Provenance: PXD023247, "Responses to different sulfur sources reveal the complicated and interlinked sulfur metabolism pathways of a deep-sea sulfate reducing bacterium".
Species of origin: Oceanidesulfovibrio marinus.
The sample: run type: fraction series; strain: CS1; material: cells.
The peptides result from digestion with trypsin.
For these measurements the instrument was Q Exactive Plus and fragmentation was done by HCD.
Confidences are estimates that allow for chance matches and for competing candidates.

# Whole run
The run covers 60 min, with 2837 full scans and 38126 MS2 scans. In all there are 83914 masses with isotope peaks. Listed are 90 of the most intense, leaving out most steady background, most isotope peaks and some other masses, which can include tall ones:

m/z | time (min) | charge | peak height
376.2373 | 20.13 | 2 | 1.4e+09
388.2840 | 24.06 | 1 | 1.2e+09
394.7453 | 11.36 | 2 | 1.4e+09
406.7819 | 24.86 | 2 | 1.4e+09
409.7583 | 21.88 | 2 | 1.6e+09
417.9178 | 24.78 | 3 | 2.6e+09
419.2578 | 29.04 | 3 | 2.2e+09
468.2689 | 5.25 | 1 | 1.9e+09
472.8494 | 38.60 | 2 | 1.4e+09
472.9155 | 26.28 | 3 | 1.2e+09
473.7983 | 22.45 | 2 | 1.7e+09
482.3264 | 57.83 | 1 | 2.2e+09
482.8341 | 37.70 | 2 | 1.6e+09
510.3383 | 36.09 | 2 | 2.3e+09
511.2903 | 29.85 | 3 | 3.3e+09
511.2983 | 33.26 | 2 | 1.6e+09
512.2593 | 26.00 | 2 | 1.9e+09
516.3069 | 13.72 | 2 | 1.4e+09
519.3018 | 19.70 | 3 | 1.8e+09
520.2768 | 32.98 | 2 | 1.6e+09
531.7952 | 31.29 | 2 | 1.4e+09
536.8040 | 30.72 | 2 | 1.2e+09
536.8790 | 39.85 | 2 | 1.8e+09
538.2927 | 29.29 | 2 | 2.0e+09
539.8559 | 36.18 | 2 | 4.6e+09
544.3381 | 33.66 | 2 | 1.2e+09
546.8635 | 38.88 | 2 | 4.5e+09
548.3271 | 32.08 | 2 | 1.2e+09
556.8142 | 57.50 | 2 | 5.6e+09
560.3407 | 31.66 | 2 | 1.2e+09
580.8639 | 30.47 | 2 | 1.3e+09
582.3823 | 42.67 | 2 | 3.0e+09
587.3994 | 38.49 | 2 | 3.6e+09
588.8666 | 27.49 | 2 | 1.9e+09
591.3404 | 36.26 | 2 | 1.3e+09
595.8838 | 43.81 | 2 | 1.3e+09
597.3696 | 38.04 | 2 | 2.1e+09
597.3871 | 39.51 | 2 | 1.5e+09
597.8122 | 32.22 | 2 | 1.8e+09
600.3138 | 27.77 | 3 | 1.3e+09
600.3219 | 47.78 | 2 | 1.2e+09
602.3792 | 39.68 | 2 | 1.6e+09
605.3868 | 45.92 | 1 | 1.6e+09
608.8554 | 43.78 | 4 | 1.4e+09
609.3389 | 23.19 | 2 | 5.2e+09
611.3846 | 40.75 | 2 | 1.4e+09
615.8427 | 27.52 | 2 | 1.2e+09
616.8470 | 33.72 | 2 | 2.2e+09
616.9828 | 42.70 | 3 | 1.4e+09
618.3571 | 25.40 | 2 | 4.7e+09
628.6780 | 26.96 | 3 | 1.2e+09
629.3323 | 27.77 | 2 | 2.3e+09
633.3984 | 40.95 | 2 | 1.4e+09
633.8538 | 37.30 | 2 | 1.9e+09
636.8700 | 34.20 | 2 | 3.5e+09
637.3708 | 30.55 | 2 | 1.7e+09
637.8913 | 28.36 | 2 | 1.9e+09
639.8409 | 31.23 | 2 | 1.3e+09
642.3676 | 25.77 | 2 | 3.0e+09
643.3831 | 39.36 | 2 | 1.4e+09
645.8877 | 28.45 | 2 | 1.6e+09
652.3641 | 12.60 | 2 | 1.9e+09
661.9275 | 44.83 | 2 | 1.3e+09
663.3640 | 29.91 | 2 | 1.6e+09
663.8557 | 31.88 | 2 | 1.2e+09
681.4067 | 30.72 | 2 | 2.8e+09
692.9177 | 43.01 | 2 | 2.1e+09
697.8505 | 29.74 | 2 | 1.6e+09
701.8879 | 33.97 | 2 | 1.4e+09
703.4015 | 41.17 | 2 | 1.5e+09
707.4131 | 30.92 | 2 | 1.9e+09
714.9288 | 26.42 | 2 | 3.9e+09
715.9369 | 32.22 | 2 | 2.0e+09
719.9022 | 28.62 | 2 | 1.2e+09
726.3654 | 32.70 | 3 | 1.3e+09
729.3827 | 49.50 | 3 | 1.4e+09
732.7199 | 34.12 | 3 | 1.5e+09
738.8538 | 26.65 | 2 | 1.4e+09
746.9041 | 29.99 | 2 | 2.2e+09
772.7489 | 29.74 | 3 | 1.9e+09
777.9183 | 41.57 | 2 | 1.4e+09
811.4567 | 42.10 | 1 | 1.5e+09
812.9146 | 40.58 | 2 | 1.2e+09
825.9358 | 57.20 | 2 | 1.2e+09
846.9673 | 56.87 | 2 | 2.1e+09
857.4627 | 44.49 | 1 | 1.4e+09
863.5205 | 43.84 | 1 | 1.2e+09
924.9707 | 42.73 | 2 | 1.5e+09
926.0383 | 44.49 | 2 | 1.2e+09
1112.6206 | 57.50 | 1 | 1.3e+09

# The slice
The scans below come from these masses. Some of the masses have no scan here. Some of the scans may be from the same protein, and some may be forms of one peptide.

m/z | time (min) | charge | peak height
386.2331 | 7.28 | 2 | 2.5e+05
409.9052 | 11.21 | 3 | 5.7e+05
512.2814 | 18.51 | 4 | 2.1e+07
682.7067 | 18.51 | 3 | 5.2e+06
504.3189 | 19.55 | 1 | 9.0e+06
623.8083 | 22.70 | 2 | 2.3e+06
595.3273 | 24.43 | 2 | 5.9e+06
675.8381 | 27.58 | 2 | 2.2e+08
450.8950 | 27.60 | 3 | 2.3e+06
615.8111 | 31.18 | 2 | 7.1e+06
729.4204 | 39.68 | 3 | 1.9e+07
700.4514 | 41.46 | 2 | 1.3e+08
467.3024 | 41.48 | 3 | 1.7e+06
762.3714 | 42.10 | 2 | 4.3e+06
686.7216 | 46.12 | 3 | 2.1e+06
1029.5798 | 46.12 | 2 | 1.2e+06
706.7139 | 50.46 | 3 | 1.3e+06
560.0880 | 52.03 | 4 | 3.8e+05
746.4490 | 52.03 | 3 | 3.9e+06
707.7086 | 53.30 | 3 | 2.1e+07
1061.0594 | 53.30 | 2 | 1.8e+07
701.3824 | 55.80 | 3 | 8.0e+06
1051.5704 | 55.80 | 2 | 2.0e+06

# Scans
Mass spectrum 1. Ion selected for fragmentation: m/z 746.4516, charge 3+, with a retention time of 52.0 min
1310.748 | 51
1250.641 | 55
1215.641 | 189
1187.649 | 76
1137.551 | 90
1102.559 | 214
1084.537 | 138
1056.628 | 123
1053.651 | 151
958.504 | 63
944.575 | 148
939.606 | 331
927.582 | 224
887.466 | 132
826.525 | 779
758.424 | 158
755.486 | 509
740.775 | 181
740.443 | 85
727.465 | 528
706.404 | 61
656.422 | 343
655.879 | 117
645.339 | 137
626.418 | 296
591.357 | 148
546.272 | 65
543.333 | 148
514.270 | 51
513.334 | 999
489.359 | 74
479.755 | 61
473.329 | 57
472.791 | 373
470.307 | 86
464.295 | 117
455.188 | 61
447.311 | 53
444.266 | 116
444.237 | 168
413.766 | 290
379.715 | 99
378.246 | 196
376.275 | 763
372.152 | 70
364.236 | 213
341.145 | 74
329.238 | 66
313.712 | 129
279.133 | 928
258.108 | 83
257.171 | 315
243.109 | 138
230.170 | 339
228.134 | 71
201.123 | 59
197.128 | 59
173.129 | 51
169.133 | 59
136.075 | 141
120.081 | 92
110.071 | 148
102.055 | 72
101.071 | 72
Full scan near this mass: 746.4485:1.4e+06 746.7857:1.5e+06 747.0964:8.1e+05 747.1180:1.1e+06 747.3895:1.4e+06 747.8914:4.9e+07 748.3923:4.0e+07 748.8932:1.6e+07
Best match: [TMT6plex]-VDVLVALNQETVTLHK[TMT6plex] (99%)
Matched peaks:
ion	m/z
imm Q	101.071
imm E	102.055
imm H	110.071
int(TV-CO)	173.129
int(TV)	201.123
int(LN)	228.134
tag ion	230.170
int(NQ)	243.109
y2++	257.171
int(QE)	258.108
y3++	313.712
b1	329.238
y4++	364.236
int(NQE)	372.152
y1	376.275
y5++	413.766
b2	444.266
y6++	464.295
y2	513.334
b3	543.333
y3	626.418
b4	656.422
y10++	706.404
y4	727.465
prec-H2O+++	740.443
prec-NH3+++	740.775
b5	755.486
b6	826.525
y6	927.582
b7	939.606
b8	1053.651
y7	1056.628
b10	1310.748

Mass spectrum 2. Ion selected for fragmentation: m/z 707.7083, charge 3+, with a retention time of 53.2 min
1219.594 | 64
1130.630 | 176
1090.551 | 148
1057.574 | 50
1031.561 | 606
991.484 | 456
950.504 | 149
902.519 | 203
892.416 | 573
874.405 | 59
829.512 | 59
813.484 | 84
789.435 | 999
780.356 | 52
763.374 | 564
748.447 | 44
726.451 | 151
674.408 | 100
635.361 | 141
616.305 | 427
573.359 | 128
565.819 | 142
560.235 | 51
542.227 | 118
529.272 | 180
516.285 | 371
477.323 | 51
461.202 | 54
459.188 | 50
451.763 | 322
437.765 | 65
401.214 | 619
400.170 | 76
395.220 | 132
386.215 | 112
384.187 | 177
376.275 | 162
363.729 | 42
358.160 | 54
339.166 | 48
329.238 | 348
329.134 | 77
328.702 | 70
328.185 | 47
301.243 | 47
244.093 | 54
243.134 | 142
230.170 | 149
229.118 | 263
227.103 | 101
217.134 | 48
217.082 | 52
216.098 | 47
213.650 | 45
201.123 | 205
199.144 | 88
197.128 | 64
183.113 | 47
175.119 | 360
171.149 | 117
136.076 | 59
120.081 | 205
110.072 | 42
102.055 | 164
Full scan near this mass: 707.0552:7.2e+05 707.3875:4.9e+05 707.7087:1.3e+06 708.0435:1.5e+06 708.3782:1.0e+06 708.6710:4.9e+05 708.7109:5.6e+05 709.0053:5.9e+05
Best match: [TMT6plex]-VPFTDIEVVEFSQPER (99%)
Matched peaks:
ion	m/z
imm E	102.055
imm F	120.081
int(VV-CO)	171.149
y1	175.119
int(VV)	199.144
int(DI-CO)	201.123
int(SQ)	216.098
int(TD)	217.082
int(PE)	227.103
int(DI)	229.118
tag ion	230.170
int(IE)	243.134
a1	301.243
int(EVV)	328.185
b1	329.238
int(DIE)	358.160
y3-NH3	384.187
y3	401.214
int(PFTD)	461.202
y4	529.272
b3	573.359
y5	616.305
b4	674.408
y6	763.374
b5	789.435
y7-H2O	874.405
y7	892.416
b6	902.519
y8	991.484
b7	1031.561
y9	1090.551
b8	1130.630
y10	1219.594
Likely co-fragmented peptide: [TMT6plex]-YLELSDLNESPELLVR (3+, m/z 707.06): b3 635.361, y6 726.451, b4 748.447, y7 813.484, b6 950.504

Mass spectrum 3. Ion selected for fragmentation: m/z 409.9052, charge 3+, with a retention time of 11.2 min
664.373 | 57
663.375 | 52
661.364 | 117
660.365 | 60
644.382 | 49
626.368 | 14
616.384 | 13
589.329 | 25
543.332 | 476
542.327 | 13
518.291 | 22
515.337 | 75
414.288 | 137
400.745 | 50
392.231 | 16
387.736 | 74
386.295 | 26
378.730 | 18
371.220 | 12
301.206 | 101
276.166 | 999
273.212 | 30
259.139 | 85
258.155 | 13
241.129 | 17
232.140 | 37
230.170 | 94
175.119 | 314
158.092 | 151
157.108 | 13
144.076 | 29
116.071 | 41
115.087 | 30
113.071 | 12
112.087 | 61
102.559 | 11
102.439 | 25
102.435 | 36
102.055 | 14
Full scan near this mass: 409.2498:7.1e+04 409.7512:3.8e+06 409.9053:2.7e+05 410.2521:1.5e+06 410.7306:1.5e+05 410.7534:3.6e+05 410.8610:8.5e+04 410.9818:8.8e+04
Best match: unassigned

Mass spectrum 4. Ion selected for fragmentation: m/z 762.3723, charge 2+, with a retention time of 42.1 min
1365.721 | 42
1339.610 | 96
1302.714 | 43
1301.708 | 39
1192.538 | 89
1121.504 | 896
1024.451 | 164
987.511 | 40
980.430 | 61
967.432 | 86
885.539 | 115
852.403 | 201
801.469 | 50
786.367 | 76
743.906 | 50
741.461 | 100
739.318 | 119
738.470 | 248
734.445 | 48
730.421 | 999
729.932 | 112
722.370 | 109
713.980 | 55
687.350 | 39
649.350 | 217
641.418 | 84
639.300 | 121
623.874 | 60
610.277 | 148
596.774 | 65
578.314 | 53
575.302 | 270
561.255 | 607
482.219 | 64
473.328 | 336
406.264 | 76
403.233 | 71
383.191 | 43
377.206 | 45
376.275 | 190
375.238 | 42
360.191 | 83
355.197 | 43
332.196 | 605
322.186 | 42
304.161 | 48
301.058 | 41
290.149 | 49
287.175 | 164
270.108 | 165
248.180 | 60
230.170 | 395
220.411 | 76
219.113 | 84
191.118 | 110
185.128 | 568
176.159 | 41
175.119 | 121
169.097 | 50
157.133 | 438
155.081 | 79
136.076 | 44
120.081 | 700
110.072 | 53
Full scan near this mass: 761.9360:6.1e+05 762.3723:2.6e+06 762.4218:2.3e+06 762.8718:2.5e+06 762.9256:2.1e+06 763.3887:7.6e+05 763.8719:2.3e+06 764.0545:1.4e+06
Best match: AIFAPGDLEQC[Carbamidomethyl]FR (99%)
Matched peaks:
ion	m/z
imm F	120.081
int(PG)	155.081
a2	157.133
int(AP)	169.097
y1	175.119
b2	185.128
int(FA-CO)	191.118
int(FA)	219.113
int(PGD)	270.108
y2	322.186
b3	332.196
a4	375.238
int(PGDL)	383.191
b4	403.233
y3	482.219
y9++	561.255
y10++	596.774
y4	610.277
y5	739.318
y6	852.403
y7	967.432
y8	1024.451
y9	1121.504
y10	1192.538
y11	1339.610

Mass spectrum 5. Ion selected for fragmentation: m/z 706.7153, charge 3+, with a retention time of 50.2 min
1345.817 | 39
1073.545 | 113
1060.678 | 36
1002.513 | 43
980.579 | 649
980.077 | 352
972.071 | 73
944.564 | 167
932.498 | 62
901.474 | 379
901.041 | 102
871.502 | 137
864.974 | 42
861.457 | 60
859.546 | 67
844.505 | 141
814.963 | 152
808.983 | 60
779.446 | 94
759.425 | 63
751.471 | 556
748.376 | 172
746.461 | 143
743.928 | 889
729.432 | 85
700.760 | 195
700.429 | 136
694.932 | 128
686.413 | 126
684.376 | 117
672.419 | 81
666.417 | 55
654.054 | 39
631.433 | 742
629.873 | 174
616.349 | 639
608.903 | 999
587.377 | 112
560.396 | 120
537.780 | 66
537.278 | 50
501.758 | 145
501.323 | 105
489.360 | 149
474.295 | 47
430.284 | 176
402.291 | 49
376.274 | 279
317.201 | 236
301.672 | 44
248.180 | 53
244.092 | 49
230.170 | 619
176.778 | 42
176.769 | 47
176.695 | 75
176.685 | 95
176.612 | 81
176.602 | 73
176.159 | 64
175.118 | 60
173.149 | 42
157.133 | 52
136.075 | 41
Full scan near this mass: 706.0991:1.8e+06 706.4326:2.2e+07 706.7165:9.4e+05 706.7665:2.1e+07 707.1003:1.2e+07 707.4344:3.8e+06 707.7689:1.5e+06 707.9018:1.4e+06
Best match: [TMT6plex]-IMIN[Deamidated]GNEAIALGAM[Oxidation]AAGVR (90%)
Matched peaks:
ion	m/z
y1	175.118
tag ion	230.170
b2	474.295
b3	587.377
y8-CH4SO	684.376
y8	748.376
b5	759.425
y9	861.457
y10	932.498
b7	1002.513
b8	1073.545

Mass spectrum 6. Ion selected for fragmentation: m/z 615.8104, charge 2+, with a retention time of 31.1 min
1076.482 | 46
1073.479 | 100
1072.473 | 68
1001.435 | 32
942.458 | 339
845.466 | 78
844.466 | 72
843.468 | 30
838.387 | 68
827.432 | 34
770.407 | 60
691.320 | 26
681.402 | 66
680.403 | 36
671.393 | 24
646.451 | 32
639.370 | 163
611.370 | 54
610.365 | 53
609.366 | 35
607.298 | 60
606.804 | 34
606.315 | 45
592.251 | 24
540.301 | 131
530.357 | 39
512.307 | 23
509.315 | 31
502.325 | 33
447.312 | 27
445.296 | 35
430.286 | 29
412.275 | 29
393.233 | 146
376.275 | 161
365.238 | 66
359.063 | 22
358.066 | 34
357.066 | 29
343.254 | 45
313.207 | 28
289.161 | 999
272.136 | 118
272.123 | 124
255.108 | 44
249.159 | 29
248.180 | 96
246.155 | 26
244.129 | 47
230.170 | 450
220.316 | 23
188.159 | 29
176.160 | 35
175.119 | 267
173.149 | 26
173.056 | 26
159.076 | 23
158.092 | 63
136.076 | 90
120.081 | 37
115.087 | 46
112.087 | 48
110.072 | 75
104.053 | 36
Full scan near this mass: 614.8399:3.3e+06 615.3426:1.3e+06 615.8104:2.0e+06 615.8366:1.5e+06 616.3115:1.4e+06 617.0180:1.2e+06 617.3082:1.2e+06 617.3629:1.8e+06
Best match: [TMT6plex]-YFVMGDNR (99%)
Matched peaks:
ion	m/z
imm M	104.053
imm R-NH3	112.087
imm F	120.081
imm Y	136.076
y1-NH3	158.092
int(GD)	173.056
y1	175.119
tag ion	230.170
y2-NH3	272.136
y2	289.161
a1	365.238
b1	393.233
a2	512.307
b2	540.301
y5	592.251
prec-H2O++	606.804
prec-NH3++	607.298
a3	611.370
b3	639.370
y6	691.320
b4	770.407
b5	827.432
y7	838.387
b6	942.458

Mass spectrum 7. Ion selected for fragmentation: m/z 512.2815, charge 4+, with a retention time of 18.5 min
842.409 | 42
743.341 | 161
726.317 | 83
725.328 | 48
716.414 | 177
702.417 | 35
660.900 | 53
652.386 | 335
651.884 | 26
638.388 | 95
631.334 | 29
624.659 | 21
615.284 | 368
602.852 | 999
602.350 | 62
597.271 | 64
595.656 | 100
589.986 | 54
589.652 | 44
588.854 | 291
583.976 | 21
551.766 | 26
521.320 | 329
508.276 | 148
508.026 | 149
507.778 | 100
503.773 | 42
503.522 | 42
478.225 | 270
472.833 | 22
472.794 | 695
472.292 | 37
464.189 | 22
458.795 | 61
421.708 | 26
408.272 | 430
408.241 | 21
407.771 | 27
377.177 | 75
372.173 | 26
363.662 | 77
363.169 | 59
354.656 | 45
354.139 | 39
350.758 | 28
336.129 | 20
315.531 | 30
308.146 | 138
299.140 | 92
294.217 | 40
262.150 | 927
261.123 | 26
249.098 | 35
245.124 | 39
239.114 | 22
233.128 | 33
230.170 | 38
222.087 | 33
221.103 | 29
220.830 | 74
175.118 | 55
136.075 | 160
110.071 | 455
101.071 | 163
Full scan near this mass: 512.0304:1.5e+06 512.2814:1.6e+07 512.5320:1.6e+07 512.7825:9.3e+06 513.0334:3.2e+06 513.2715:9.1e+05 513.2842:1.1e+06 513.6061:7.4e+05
Best match: [TMT6plex]-K[TMT6plex]LDEPYVQHTDSR (99%)
Matched peaks:
ion	m/z
imm Q	101.071
imm H	110.071
imm Y	136.075
y1	175.118
int(HT-H2O)	221.103
tag ion	230.170
int(PY-CO)	233.128
int(HT)	239.114
y2-NH3	245.124
int(PY)	261.123
y2	262.150
b1++	294.217
y5-H2O++	299.140
y5++	308.146
int(HTD-H2O)	336.129
b2++	350.758
int(HTD)	354.139
y6-H2O++	363.169
y6-NH3++	363.662
y6++	372.173
y3	377.177
b3++	408.272
y7++	421.708
b4++	472.794
y4	478.225
prec-H2O++++	507.778
prec-NH3++++	508.026
prec-NH3++++ isotope	508.276
b5++	521.320
y9++	551.766
b11+++	595.656
y5-H2O	597.271
b6++	602.852
y5	615.284
b7++	652.386
b8++	716.414
y6-H2O	725.328
y6-NH3	726.317
y6	743.341
y7	842.409

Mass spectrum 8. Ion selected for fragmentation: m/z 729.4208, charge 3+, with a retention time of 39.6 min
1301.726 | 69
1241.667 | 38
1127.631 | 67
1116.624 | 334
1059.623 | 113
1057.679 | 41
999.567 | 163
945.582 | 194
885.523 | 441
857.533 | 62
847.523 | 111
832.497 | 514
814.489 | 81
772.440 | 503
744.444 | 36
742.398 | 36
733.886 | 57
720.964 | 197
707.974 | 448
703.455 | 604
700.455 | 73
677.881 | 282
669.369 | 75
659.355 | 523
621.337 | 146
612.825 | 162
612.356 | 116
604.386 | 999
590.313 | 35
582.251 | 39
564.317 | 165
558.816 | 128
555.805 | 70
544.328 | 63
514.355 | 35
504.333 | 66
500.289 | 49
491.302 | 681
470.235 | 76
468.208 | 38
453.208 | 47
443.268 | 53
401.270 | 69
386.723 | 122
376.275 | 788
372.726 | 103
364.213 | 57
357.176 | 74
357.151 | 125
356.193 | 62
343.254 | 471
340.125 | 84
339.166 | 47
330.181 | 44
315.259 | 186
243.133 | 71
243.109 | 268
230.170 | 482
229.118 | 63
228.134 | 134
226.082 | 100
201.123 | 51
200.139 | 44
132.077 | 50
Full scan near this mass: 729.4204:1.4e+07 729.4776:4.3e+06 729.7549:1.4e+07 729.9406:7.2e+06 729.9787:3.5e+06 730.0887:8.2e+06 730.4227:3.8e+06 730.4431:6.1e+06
Best match: K[TMT6plex]GEDIINQNLEVLDK[TMT6plex] (90%); [TMT6plex]-KGEDIINQNLEVLDK[TMT6plex] (10%)
The doubt is over which residue is modified.
Matched peaks (best match):
ion	m/z
int(IN-CO)	200.139
int(DI-CO)	201.123
int(IN)	228.134
int(DI)	229.118
tag ion	230.170
int(NQ)	243.109
int(LE)	243.133
b4++	330.181
int(NLE-H2O)	339.166
int(INQ)	356.193
int(NQN)	357.151
int(NLE)	357.176
y1	376.275
b5++	386.723
b6++	443.268
int(INQN)	470.235
y2	491.302
b7++	500.289
b3	544.328
b8-NH3++	555.805
b8++	564.317
y3	604.386
b9-NH3++	612.825
b9++	621.337
b4	659.355
b10-NH3++	669.369
b10++	677.881
y4	703.455
b11-NH3++	733.886
b11++	742.398
a5	744.444
b5	772.440
y5-H2O	814.489
y5	832.497
a6	857.533
b6	885.523
y6	945.582
b7	999.567
y7	1059.623
b8	1127.631
b9	1241.667
y9	1301.726

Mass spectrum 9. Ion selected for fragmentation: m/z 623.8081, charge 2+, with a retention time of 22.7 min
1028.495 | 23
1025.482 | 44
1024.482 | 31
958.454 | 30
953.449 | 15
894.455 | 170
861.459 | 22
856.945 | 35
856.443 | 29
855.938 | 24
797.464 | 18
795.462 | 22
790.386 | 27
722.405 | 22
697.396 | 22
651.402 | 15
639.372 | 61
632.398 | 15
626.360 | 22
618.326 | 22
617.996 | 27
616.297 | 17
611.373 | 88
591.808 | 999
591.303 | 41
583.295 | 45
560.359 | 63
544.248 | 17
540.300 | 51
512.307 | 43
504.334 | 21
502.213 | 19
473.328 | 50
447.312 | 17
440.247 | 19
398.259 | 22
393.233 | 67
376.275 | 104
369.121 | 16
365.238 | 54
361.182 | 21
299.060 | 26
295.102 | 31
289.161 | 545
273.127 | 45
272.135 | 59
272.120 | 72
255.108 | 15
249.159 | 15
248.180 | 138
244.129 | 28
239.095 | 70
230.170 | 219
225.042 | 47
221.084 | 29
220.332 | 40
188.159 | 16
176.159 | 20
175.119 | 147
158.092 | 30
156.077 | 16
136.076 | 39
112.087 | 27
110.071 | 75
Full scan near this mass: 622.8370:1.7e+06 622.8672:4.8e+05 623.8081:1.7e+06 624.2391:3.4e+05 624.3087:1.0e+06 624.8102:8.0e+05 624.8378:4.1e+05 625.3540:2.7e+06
Compared with scan 6, this peptide measures about 16.00 Da heavier. Shared peaks include that scan's b1, b2, b3, y1 and y2. Shifted by that mass: that scan's b6 to 958.454.
Best match: [TMT6plex]-YFVM[Oxidation]GDNR (99%)
Matched peaks:
ion	m/z
imm R-NH3	112.087
imm Y	136.076
y1-NH3	158.092
y1	175.119
tag ion	230.170
y2-NH3	272.135
y2	289.161
a1	365.238
b1	393.233
a2	512.307
b2	540.300
y5-CH4SO	544.248
prec-CH4SO++	591.808
a3	611.373
b3	639.372
b4-CH4SO	722.405
y7-CH4SO	790.386
b6-CH4SO	894.455
b6	958.454

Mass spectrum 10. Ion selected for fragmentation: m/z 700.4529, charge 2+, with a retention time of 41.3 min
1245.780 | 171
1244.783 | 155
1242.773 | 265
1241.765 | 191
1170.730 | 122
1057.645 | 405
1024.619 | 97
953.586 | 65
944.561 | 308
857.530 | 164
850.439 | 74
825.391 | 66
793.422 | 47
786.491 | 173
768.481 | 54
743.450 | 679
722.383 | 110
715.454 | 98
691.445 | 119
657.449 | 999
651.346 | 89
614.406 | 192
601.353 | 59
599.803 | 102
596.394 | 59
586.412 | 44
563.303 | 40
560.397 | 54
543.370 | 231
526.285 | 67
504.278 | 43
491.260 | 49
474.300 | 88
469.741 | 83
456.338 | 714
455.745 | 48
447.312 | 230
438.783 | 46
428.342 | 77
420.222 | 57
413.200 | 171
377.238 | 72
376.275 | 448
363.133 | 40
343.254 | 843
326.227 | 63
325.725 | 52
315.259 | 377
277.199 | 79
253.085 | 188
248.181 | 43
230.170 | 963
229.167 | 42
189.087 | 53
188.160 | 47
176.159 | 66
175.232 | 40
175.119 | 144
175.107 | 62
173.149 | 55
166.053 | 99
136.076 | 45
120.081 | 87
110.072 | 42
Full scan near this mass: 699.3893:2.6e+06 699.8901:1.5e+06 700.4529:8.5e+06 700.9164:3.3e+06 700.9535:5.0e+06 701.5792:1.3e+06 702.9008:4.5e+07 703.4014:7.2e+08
Best match: [TMT6plex]-ILSAEPLAK[TMT6plex] (99%)
Matched peaks:
ion	m/z
tag ion	230.170
a1	315.259
b1	343.254
y1	376.275
a2	428.342
y2	447.312
b2	456.338
b3	543.370
y3	560.397
a4	586.412
b4-H2O	596.394
b4	614.406
y4	657.449
prec-H2O++	691.445
a5	715.454
b5	743.450
y5-H2O	768.481
y5	786.491
y6	857.530
y7	944.561
b7	953.586
b8	1024.619
y8	1057.645

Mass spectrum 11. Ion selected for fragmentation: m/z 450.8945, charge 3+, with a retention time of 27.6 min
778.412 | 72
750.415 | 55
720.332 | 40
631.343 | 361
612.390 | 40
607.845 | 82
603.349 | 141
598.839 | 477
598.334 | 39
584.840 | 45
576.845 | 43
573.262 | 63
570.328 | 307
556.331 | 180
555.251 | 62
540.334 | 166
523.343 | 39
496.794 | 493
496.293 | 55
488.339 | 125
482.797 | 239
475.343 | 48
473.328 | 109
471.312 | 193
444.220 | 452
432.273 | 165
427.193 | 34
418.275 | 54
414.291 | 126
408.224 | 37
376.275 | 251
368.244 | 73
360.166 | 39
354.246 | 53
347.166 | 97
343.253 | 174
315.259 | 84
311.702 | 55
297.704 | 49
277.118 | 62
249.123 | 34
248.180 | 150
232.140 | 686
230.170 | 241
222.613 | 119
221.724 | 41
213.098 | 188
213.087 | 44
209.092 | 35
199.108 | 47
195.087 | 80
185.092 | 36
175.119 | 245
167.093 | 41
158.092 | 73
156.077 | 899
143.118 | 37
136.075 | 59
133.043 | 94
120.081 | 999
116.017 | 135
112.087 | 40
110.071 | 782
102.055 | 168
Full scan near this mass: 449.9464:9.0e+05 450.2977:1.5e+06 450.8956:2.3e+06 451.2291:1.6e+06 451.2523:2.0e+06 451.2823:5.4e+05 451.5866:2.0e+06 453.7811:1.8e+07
Best match: [TMT6plex]-IAGC[Carbamidomethyl]FEPDGR (99%)
Matched peaks:
ion	m/z
imm E	102.055
imm R-NH3	112.087
imm F	120.081
imm C(cam)	133.043
y1-NH3	158.092
y1	175.119
y4++	222.613
tag ion	230.170
y2	232.140
a1	315.259
b1	343.253
y3	347.166
b2	414.291
y4-NH3	427.193
y4	444.220
b3	471.312
y5-H2O	555.251
y5	573.262
a4	603.349
b4	631.343
y6	720.332
a5	750.415
b5	778.412

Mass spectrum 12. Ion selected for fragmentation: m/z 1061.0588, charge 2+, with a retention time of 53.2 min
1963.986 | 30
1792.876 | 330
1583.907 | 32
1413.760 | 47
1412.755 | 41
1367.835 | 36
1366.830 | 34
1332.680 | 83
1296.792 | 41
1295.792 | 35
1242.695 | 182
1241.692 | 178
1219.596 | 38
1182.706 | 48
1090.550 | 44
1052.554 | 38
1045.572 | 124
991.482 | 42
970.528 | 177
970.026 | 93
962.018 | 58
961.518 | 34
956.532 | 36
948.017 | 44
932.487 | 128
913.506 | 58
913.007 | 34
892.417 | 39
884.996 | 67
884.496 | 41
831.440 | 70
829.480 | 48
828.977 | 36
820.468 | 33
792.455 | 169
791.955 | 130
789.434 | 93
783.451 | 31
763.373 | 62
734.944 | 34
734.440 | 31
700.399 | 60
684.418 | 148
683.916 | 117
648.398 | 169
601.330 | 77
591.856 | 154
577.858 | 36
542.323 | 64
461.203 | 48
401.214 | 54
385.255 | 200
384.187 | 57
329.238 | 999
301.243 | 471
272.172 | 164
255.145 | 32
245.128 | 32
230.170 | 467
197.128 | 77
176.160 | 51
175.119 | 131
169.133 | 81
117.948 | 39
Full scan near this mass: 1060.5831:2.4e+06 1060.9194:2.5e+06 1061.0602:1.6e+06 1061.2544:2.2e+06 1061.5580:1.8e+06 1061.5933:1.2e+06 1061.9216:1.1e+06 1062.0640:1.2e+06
Same neutral mass as scan 2, in a different charge state and at about the same time. Shared peaks include that scan's b5, y1, y3, y6, y7, y8, y9 and y10.
Best match: [TMT6plex]-VPFTDIEVVEFSQPER (95%)
Matched peaks:
ion	m/z
y1	175.119
tag ion	230.170
a1	301.243
b1	329.238
y3-NH3	384.187
y3	401.214
int(PFTD)	461.203
y6	763.373
b5	789.434
y7	892.417
y8	991.482
y9	1090.550
y10	1219.596
y11	1332.680
y15	1792.876

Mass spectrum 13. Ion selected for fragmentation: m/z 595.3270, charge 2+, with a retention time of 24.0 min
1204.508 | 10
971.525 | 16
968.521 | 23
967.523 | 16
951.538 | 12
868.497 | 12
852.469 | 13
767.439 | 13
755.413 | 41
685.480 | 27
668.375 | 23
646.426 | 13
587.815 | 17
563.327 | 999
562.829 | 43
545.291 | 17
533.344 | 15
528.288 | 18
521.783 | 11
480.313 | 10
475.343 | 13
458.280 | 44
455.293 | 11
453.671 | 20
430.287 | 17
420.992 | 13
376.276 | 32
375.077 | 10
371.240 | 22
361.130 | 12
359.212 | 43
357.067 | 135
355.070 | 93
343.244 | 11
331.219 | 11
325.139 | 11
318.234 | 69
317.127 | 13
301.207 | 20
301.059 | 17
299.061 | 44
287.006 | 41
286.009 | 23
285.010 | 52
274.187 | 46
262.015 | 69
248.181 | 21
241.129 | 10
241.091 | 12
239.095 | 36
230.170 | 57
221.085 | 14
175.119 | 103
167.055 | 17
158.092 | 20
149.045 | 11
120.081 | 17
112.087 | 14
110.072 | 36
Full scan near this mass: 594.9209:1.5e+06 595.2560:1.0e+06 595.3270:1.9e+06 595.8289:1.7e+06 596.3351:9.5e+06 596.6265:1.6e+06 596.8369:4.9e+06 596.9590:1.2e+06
Best match: [TMT6plex]-EVPAELM[Oxidation]R (90%)
Matched peaks:
ion	m/z
imm R-NH3	112.087
y1-NH3	158.092
y1	175.119
tag ion	230.170
a1	331.219
b1	359.212
y3-CH4SO	371.240
a2	430.287
b2	458.280
prec-CH4SO++	563.327
y6-CH4SO	668.375
b5	755.413
y7-CH4SO	767.439
b6	868.497
b7-CH4SO	951.538

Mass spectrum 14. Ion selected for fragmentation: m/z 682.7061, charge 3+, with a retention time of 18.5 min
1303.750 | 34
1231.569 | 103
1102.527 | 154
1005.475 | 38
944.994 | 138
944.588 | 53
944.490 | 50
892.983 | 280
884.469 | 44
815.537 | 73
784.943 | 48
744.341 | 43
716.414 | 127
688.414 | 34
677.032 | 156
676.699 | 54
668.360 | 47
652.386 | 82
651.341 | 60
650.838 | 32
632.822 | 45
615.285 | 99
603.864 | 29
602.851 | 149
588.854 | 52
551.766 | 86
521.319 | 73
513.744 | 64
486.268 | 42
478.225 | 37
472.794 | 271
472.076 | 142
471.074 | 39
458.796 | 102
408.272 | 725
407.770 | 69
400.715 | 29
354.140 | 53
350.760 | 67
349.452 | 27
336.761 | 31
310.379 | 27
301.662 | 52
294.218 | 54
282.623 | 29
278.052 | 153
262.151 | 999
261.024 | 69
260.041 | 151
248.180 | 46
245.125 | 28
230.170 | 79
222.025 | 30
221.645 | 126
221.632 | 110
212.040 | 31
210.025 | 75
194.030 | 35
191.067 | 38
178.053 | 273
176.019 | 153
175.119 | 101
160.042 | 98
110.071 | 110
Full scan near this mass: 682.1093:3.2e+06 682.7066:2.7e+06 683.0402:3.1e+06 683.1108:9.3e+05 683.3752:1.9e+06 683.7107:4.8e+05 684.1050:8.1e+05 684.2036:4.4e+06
Same neutral mass as scan 7, in a different charge state and at about the same time. Recurring here: scan 7's b6++, b7++, b8++, y1, y2, y4, y5 and y9++.
Best match: [TMT6plex]-K[TMT6plex]LDEPYVQHTDSR (99%)
Matched peaks:
ion	m/z
imm H	110.071
y1	175.119
tag ion	230.170
y2-NH3	245.125
y2	262.151
b1++	294.218
b2++	350.760
int(HTD)	354.140
b3++	408.272
b4++	472.794
y4	478.225
b5++	521.319
y9++	551.766
b6++	602.851
y5	615.285
b7++	652.386
prec-H2O+++	676.699
prec-NH3+++	677.032
b8++	716.414
b9++	784.943
b3	815.537
b11-NH3++	884.469
b11++	892.983
b4	944.588
y8	1005.475
y9	1102.527
y10	1231.569

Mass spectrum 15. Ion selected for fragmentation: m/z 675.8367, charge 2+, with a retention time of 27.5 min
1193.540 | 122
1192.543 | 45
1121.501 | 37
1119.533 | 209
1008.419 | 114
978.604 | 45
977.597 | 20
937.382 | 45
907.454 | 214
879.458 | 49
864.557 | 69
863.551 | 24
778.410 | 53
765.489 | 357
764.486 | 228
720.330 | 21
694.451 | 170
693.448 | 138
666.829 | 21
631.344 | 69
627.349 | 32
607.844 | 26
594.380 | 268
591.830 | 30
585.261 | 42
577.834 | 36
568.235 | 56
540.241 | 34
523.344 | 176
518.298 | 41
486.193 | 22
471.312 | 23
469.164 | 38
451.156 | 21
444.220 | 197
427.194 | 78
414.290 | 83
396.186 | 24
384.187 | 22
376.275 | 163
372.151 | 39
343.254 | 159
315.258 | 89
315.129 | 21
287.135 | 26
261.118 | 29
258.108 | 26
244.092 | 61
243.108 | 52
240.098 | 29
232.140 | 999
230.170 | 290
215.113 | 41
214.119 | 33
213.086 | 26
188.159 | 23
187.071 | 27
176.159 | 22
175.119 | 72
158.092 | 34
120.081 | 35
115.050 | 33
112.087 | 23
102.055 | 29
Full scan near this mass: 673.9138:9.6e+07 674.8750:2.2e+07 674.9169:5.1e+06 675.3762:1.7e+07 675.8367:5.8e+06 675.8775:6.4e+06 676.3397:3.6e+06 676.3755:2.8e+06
Same neutral mass as scan 11, at another charge and at about the same time. The peaks in common include scan 11's b2, b3, b4, b5, y1, y2, y4 and y6.
Best match: [TMT6plex]-IAGC[Carbamidomethyl]FEPDGR (99%)
Matched peaks:
ion	m/z
imm E	102.055
imm R-NH3	112.087
imm F	120.081
y1-NH3	158.092
y1	175.119
int(PD)	213.086
y2-NH3	215.113
tag ion	230.170
y2	232.140
y5++	287.135
a1	315.258
b1	343.254
b2	414.290
y4-NH3	427.194
y4	444.220
b3	471.312
b4	631.344
prec-H2O++	666.829
y6	720.330
b5	778.410
a6	879.458
b6	907.454
y8	937.382
y9	1008.419
b8	1119.533

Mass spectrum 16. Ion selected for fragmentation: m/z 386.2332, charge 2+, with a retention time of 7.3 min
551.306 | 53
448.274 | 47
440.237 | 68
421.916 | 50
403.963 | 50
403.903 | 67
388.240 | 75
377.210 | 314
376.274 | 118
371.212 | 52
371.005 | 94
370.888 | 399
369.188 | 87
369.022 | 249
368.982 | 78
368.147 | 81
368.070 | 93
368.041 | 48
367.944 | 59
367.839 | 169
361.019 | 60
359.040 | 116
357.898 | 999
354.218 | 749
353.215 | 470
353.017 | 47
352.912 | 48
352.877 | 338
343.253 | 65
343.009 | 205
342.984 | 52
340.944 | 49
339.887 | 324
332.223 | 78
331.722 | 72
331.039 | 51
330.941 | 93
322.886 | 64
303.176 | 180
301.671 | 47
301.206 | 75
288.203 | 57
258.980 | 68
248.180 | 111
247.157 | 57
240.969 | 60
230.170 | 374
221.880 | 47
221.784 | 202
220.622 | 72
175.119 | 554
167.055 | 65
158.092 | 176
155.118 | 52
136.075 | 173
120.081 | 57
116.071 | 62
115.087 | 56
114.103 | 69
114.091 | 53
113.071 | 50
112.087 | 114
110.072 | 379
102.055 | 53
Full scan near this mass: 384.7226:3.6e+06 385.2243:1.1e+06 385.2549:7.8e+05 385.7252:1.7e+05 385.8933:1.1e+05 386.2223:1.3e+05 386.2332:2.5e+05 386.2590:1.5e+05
Best match: unknown

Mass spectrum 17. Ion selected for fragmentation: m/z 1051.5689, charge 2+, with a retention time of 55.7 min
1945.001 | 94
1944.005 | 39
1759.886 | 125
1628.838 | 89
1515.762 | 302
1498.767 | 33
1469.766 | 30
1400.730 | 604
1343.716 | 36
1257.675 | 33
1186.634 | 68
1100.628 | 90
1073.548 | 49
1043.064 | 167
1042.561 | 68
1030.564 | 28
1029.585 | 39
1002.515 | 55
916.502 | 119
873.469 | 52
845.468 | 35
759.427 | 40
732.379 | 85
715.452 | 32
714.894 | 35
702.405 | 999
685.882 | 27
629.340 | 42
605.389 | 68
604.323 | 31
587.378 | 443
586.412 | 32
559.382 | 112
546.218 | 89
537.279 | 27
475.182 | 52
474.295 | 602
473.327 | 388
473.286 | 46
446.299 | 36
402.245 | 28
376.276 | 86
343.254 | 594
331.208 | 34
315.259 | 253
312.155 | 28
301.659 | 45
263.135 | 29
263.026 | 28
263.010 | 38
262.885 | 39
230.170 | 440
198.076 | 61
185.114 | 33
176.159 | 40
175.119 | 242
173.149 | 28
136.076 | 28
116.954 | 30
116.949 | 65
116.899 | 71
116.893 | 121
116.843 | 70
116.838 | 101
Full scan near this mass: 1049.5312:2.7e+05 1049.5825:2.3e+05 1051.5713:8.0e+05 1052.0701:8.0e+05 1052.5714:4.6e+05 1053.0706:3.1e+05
Relative to scan 5, this peptide measures about 16.00 Da lighter. Shared peaks include that scan's b2, b3, b5, b7, b8 and y1. Moved by the same mass: scan 5's y8 to 732.379, y9 to 845.468, y10 to 916.502.
Best match: [TMT6plex]-IMIN[Deamidated]GNEAIALGAMAAGVR (99%)
Matched peaks:
ion	m/z
y1	175.119
tag ion	230.170
a1	315.259
y3	331.208
b1	343.254
y4	402.245
a2	446.299
y5	473.286
b2	474.295
a3	559.382
b3	587.378
y6	604.323
b4	702.405
y8	732.379
b5	759.427
y9	845.468
b6	873.469
y10	916.502
b7	1002.515
y11	1029.585
prec-H2O++	1042.561
prec-NH3++	1043.064
b8	1073.548
y12	1100.628
b9	1186.634
b10	1257.675
y14	1343.716
y15	1400.730
y16	1515.762
y17	1628.838
y18	1759.886

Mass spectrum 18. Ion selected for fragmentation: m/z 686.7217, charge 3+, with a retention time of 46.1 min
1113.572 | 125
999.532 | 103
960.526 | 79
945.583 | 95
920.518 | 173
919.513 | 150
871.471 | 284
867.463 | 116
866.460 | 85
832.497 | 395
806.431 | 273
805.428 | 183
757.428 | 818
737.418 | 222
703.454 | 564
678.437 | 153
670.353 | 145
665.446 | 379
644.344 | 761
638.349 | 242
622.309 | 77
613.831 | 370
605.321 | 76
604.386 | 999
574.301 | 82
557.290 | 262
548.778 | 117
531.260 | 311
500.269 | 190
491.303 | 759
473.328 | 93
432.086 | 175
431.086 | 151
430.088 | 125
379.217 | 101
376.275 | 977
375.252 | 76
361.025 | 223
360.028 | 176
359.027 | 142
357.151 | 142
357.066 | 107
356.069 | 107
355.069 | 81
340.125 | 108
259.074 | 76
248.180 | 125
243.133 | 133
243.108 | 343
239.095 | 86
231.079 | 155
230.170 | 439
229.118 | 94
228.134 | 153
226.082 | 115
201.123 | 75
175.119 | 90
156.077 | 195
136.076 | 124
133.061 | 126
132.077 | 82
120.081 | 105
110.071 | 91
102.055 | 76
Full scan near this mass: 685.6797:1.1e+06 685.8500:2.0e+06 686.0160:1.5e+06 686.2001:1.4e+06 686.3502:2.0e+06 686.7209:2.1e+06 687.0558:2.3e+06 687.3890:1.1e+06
Against scan 8, the neutral mass is about 128.10 Da lighter. Shared peaks include scan 8's y1, y2, y3, y4, y5 and y6. Shifted by that mass: scan 8's b4 to 531.260 (b3 here), b5 to 644.344 (b4 here), b6 to 757.428 (b5 here), b7 to 871.471 (b6 here), b8 to 999.532 (b7 here).
Best match: [TMT6plex]-GEDIINQNLEVLDK[TMT6plex] (99%)
Matched peaks:
ion	m/z
imm E	102.055
int(DI-CO)	201.123
int(IN)	228.134
int(DI)	229.118
tag ion	230.170
int(NQ)	243.108
int(LE)	243.133
int(NQN)	357.151
y1	376.275
y2	491.303
b3	531.260
y3	604.386
b4	644.344
y4	703.454
b5	757.428
y5	832.497
b6	871.471
y6	945.583
b7	999.532
b8	1113.572

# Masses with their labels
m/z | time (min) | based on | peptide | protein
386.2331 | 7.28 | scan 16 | unknown | -
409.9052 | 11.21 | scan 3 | unknown | -
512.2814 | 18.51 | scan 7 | [TMT6plex]-K[TMT6plex]LDEPYVQHTDSR | lepB
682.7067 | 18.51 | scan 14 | [TMT6plex]-K[TMT6plex]LDEPYVQHTDSR | lepB
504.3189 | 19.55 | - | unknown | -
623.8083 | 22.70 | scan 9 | [TMT6plex]-YFVM[Oxidation]GDNR | lepB
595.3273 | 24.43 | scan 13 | [TMT6plex]-EVPAELM[Oxidation]R | 2-oxoacid:acceptor oxidoreductase subunit alpha (A0ABX6NB06)
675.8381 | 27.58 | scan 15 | [TMT6plex]-IAGC[Carbamidomethyl]FEPDGR | 2-oxoacid:acceptor oxidoreductase subunit alpha (A0ABX6NB06)
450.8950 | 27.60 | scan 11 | [TMT6plex]-IAGC[Carbamidomethyl]FEPDGR | 2-oxoacid:acceptor oxidoreductase subunit alpha (A0ABX6NB06)
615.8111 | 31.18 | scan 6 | [TMT6plex]-YFVMGDNR | lepB
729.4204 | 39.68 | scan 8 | K[TMT6plex]GEDIINQNLEVLDK[TMT6plex] (site uncertain) | 2-oxoacid:acceptor oxidoreductase subunit alpha (A0ABX6NB06)
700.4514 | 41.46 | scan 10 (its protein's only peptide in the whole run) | [TMT6plex]-ILSAEPLAK[TMT6plex] | tRNA-binding protein (A0ABX6NC06) (rests on one peptide)
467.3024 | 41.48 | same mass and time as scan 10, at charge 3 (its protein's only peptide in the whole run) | [TMT6plex]-ILSAEPLAK[TMT6plex] | tRNA-binding protein (A0ABX6NC06) (rests on one peptide)
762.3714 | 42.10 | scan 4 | AIFAPGDLEQC[Carbamidomethyl]FR | 2-oxoacid:acceptor oxidoreductase subunit alpha (A0ABX6NB06)
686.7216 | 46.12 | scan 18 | [TMT6plex]-GEDIINQNLEVLDK[TMT6plex] | 2-oxoacid:acceptor oxidoreductase subunit alpha (A0ABX6NB06)
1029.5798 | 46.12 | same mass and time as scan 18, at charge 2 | [TMT6plex]-GEDIINQNLEVLDK[TMT6plex] | 2-oxoacid:acceptor oxidoreductase subunit alpha (A0ABX6NB06)
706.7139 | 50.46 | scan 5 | [TMT6plex]-IMIN[Deamidated]GNEAIALGAM[Oxidation]AAGVR | 2-oxoacid:acceptor oxidoreductase subunit alpha (A0ABX6NB06)
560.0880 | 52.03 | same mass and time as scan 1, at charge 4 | [TMT6plex]-VDVLVALNQETVTLHK[TMT6plex] | 2-oxoacid:acceptor oxidoreductase subunit alpha (A0ABX6NB06)
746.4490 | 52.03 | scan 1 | [TMT6plex]-VDVLVALNQETVTLHK[TMT6plex] | 2-oxoacid:acceptor oxidoreductase subunit alpha (A0ABX6NB06)
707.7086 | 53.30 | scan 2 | [TMT6plex]-VPFTDIEVVEFSQPER | lepB
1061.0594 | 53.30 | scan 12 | [TMT6plex]-VPFTDIEVVEFSQPER | lepB
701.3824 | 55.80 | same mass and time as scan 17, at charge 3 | [TMT6plex]-IMIN[Deamidated]GNEAIALGAMAAGVR | 2-oxoacid:acceptor oxidoreductase subunit alpha (A0ABX6NB06)
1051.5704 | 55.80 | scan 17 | [TMT6plex]-IMIN[Deamidated]GNEAIALGAMAAGVR | 2-oxoacid:acceptor oxidoreductase subunit alpha (A0ABX6NB06)

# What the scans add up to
- Scans 1, 4, 5, 8, 11, 13, 15, 17 and 18: 7 peptides of 2-oxoacid:acceptor oxidoreductase subunit alpha (E8L03_01995, A0ABX6NB06). These scans cover residues 69-84, 138-145, 151-165, 191-209, 323-335 and 533-542 of its 561 residues.
- Scans 2, 6, 7, 9, 12 and 14: 3 peptides of Signal peptidase I (lepB, A0A6P1ZBY3). These scans cover residues 62-77, 118-130 and 149-156 of its 200 residues.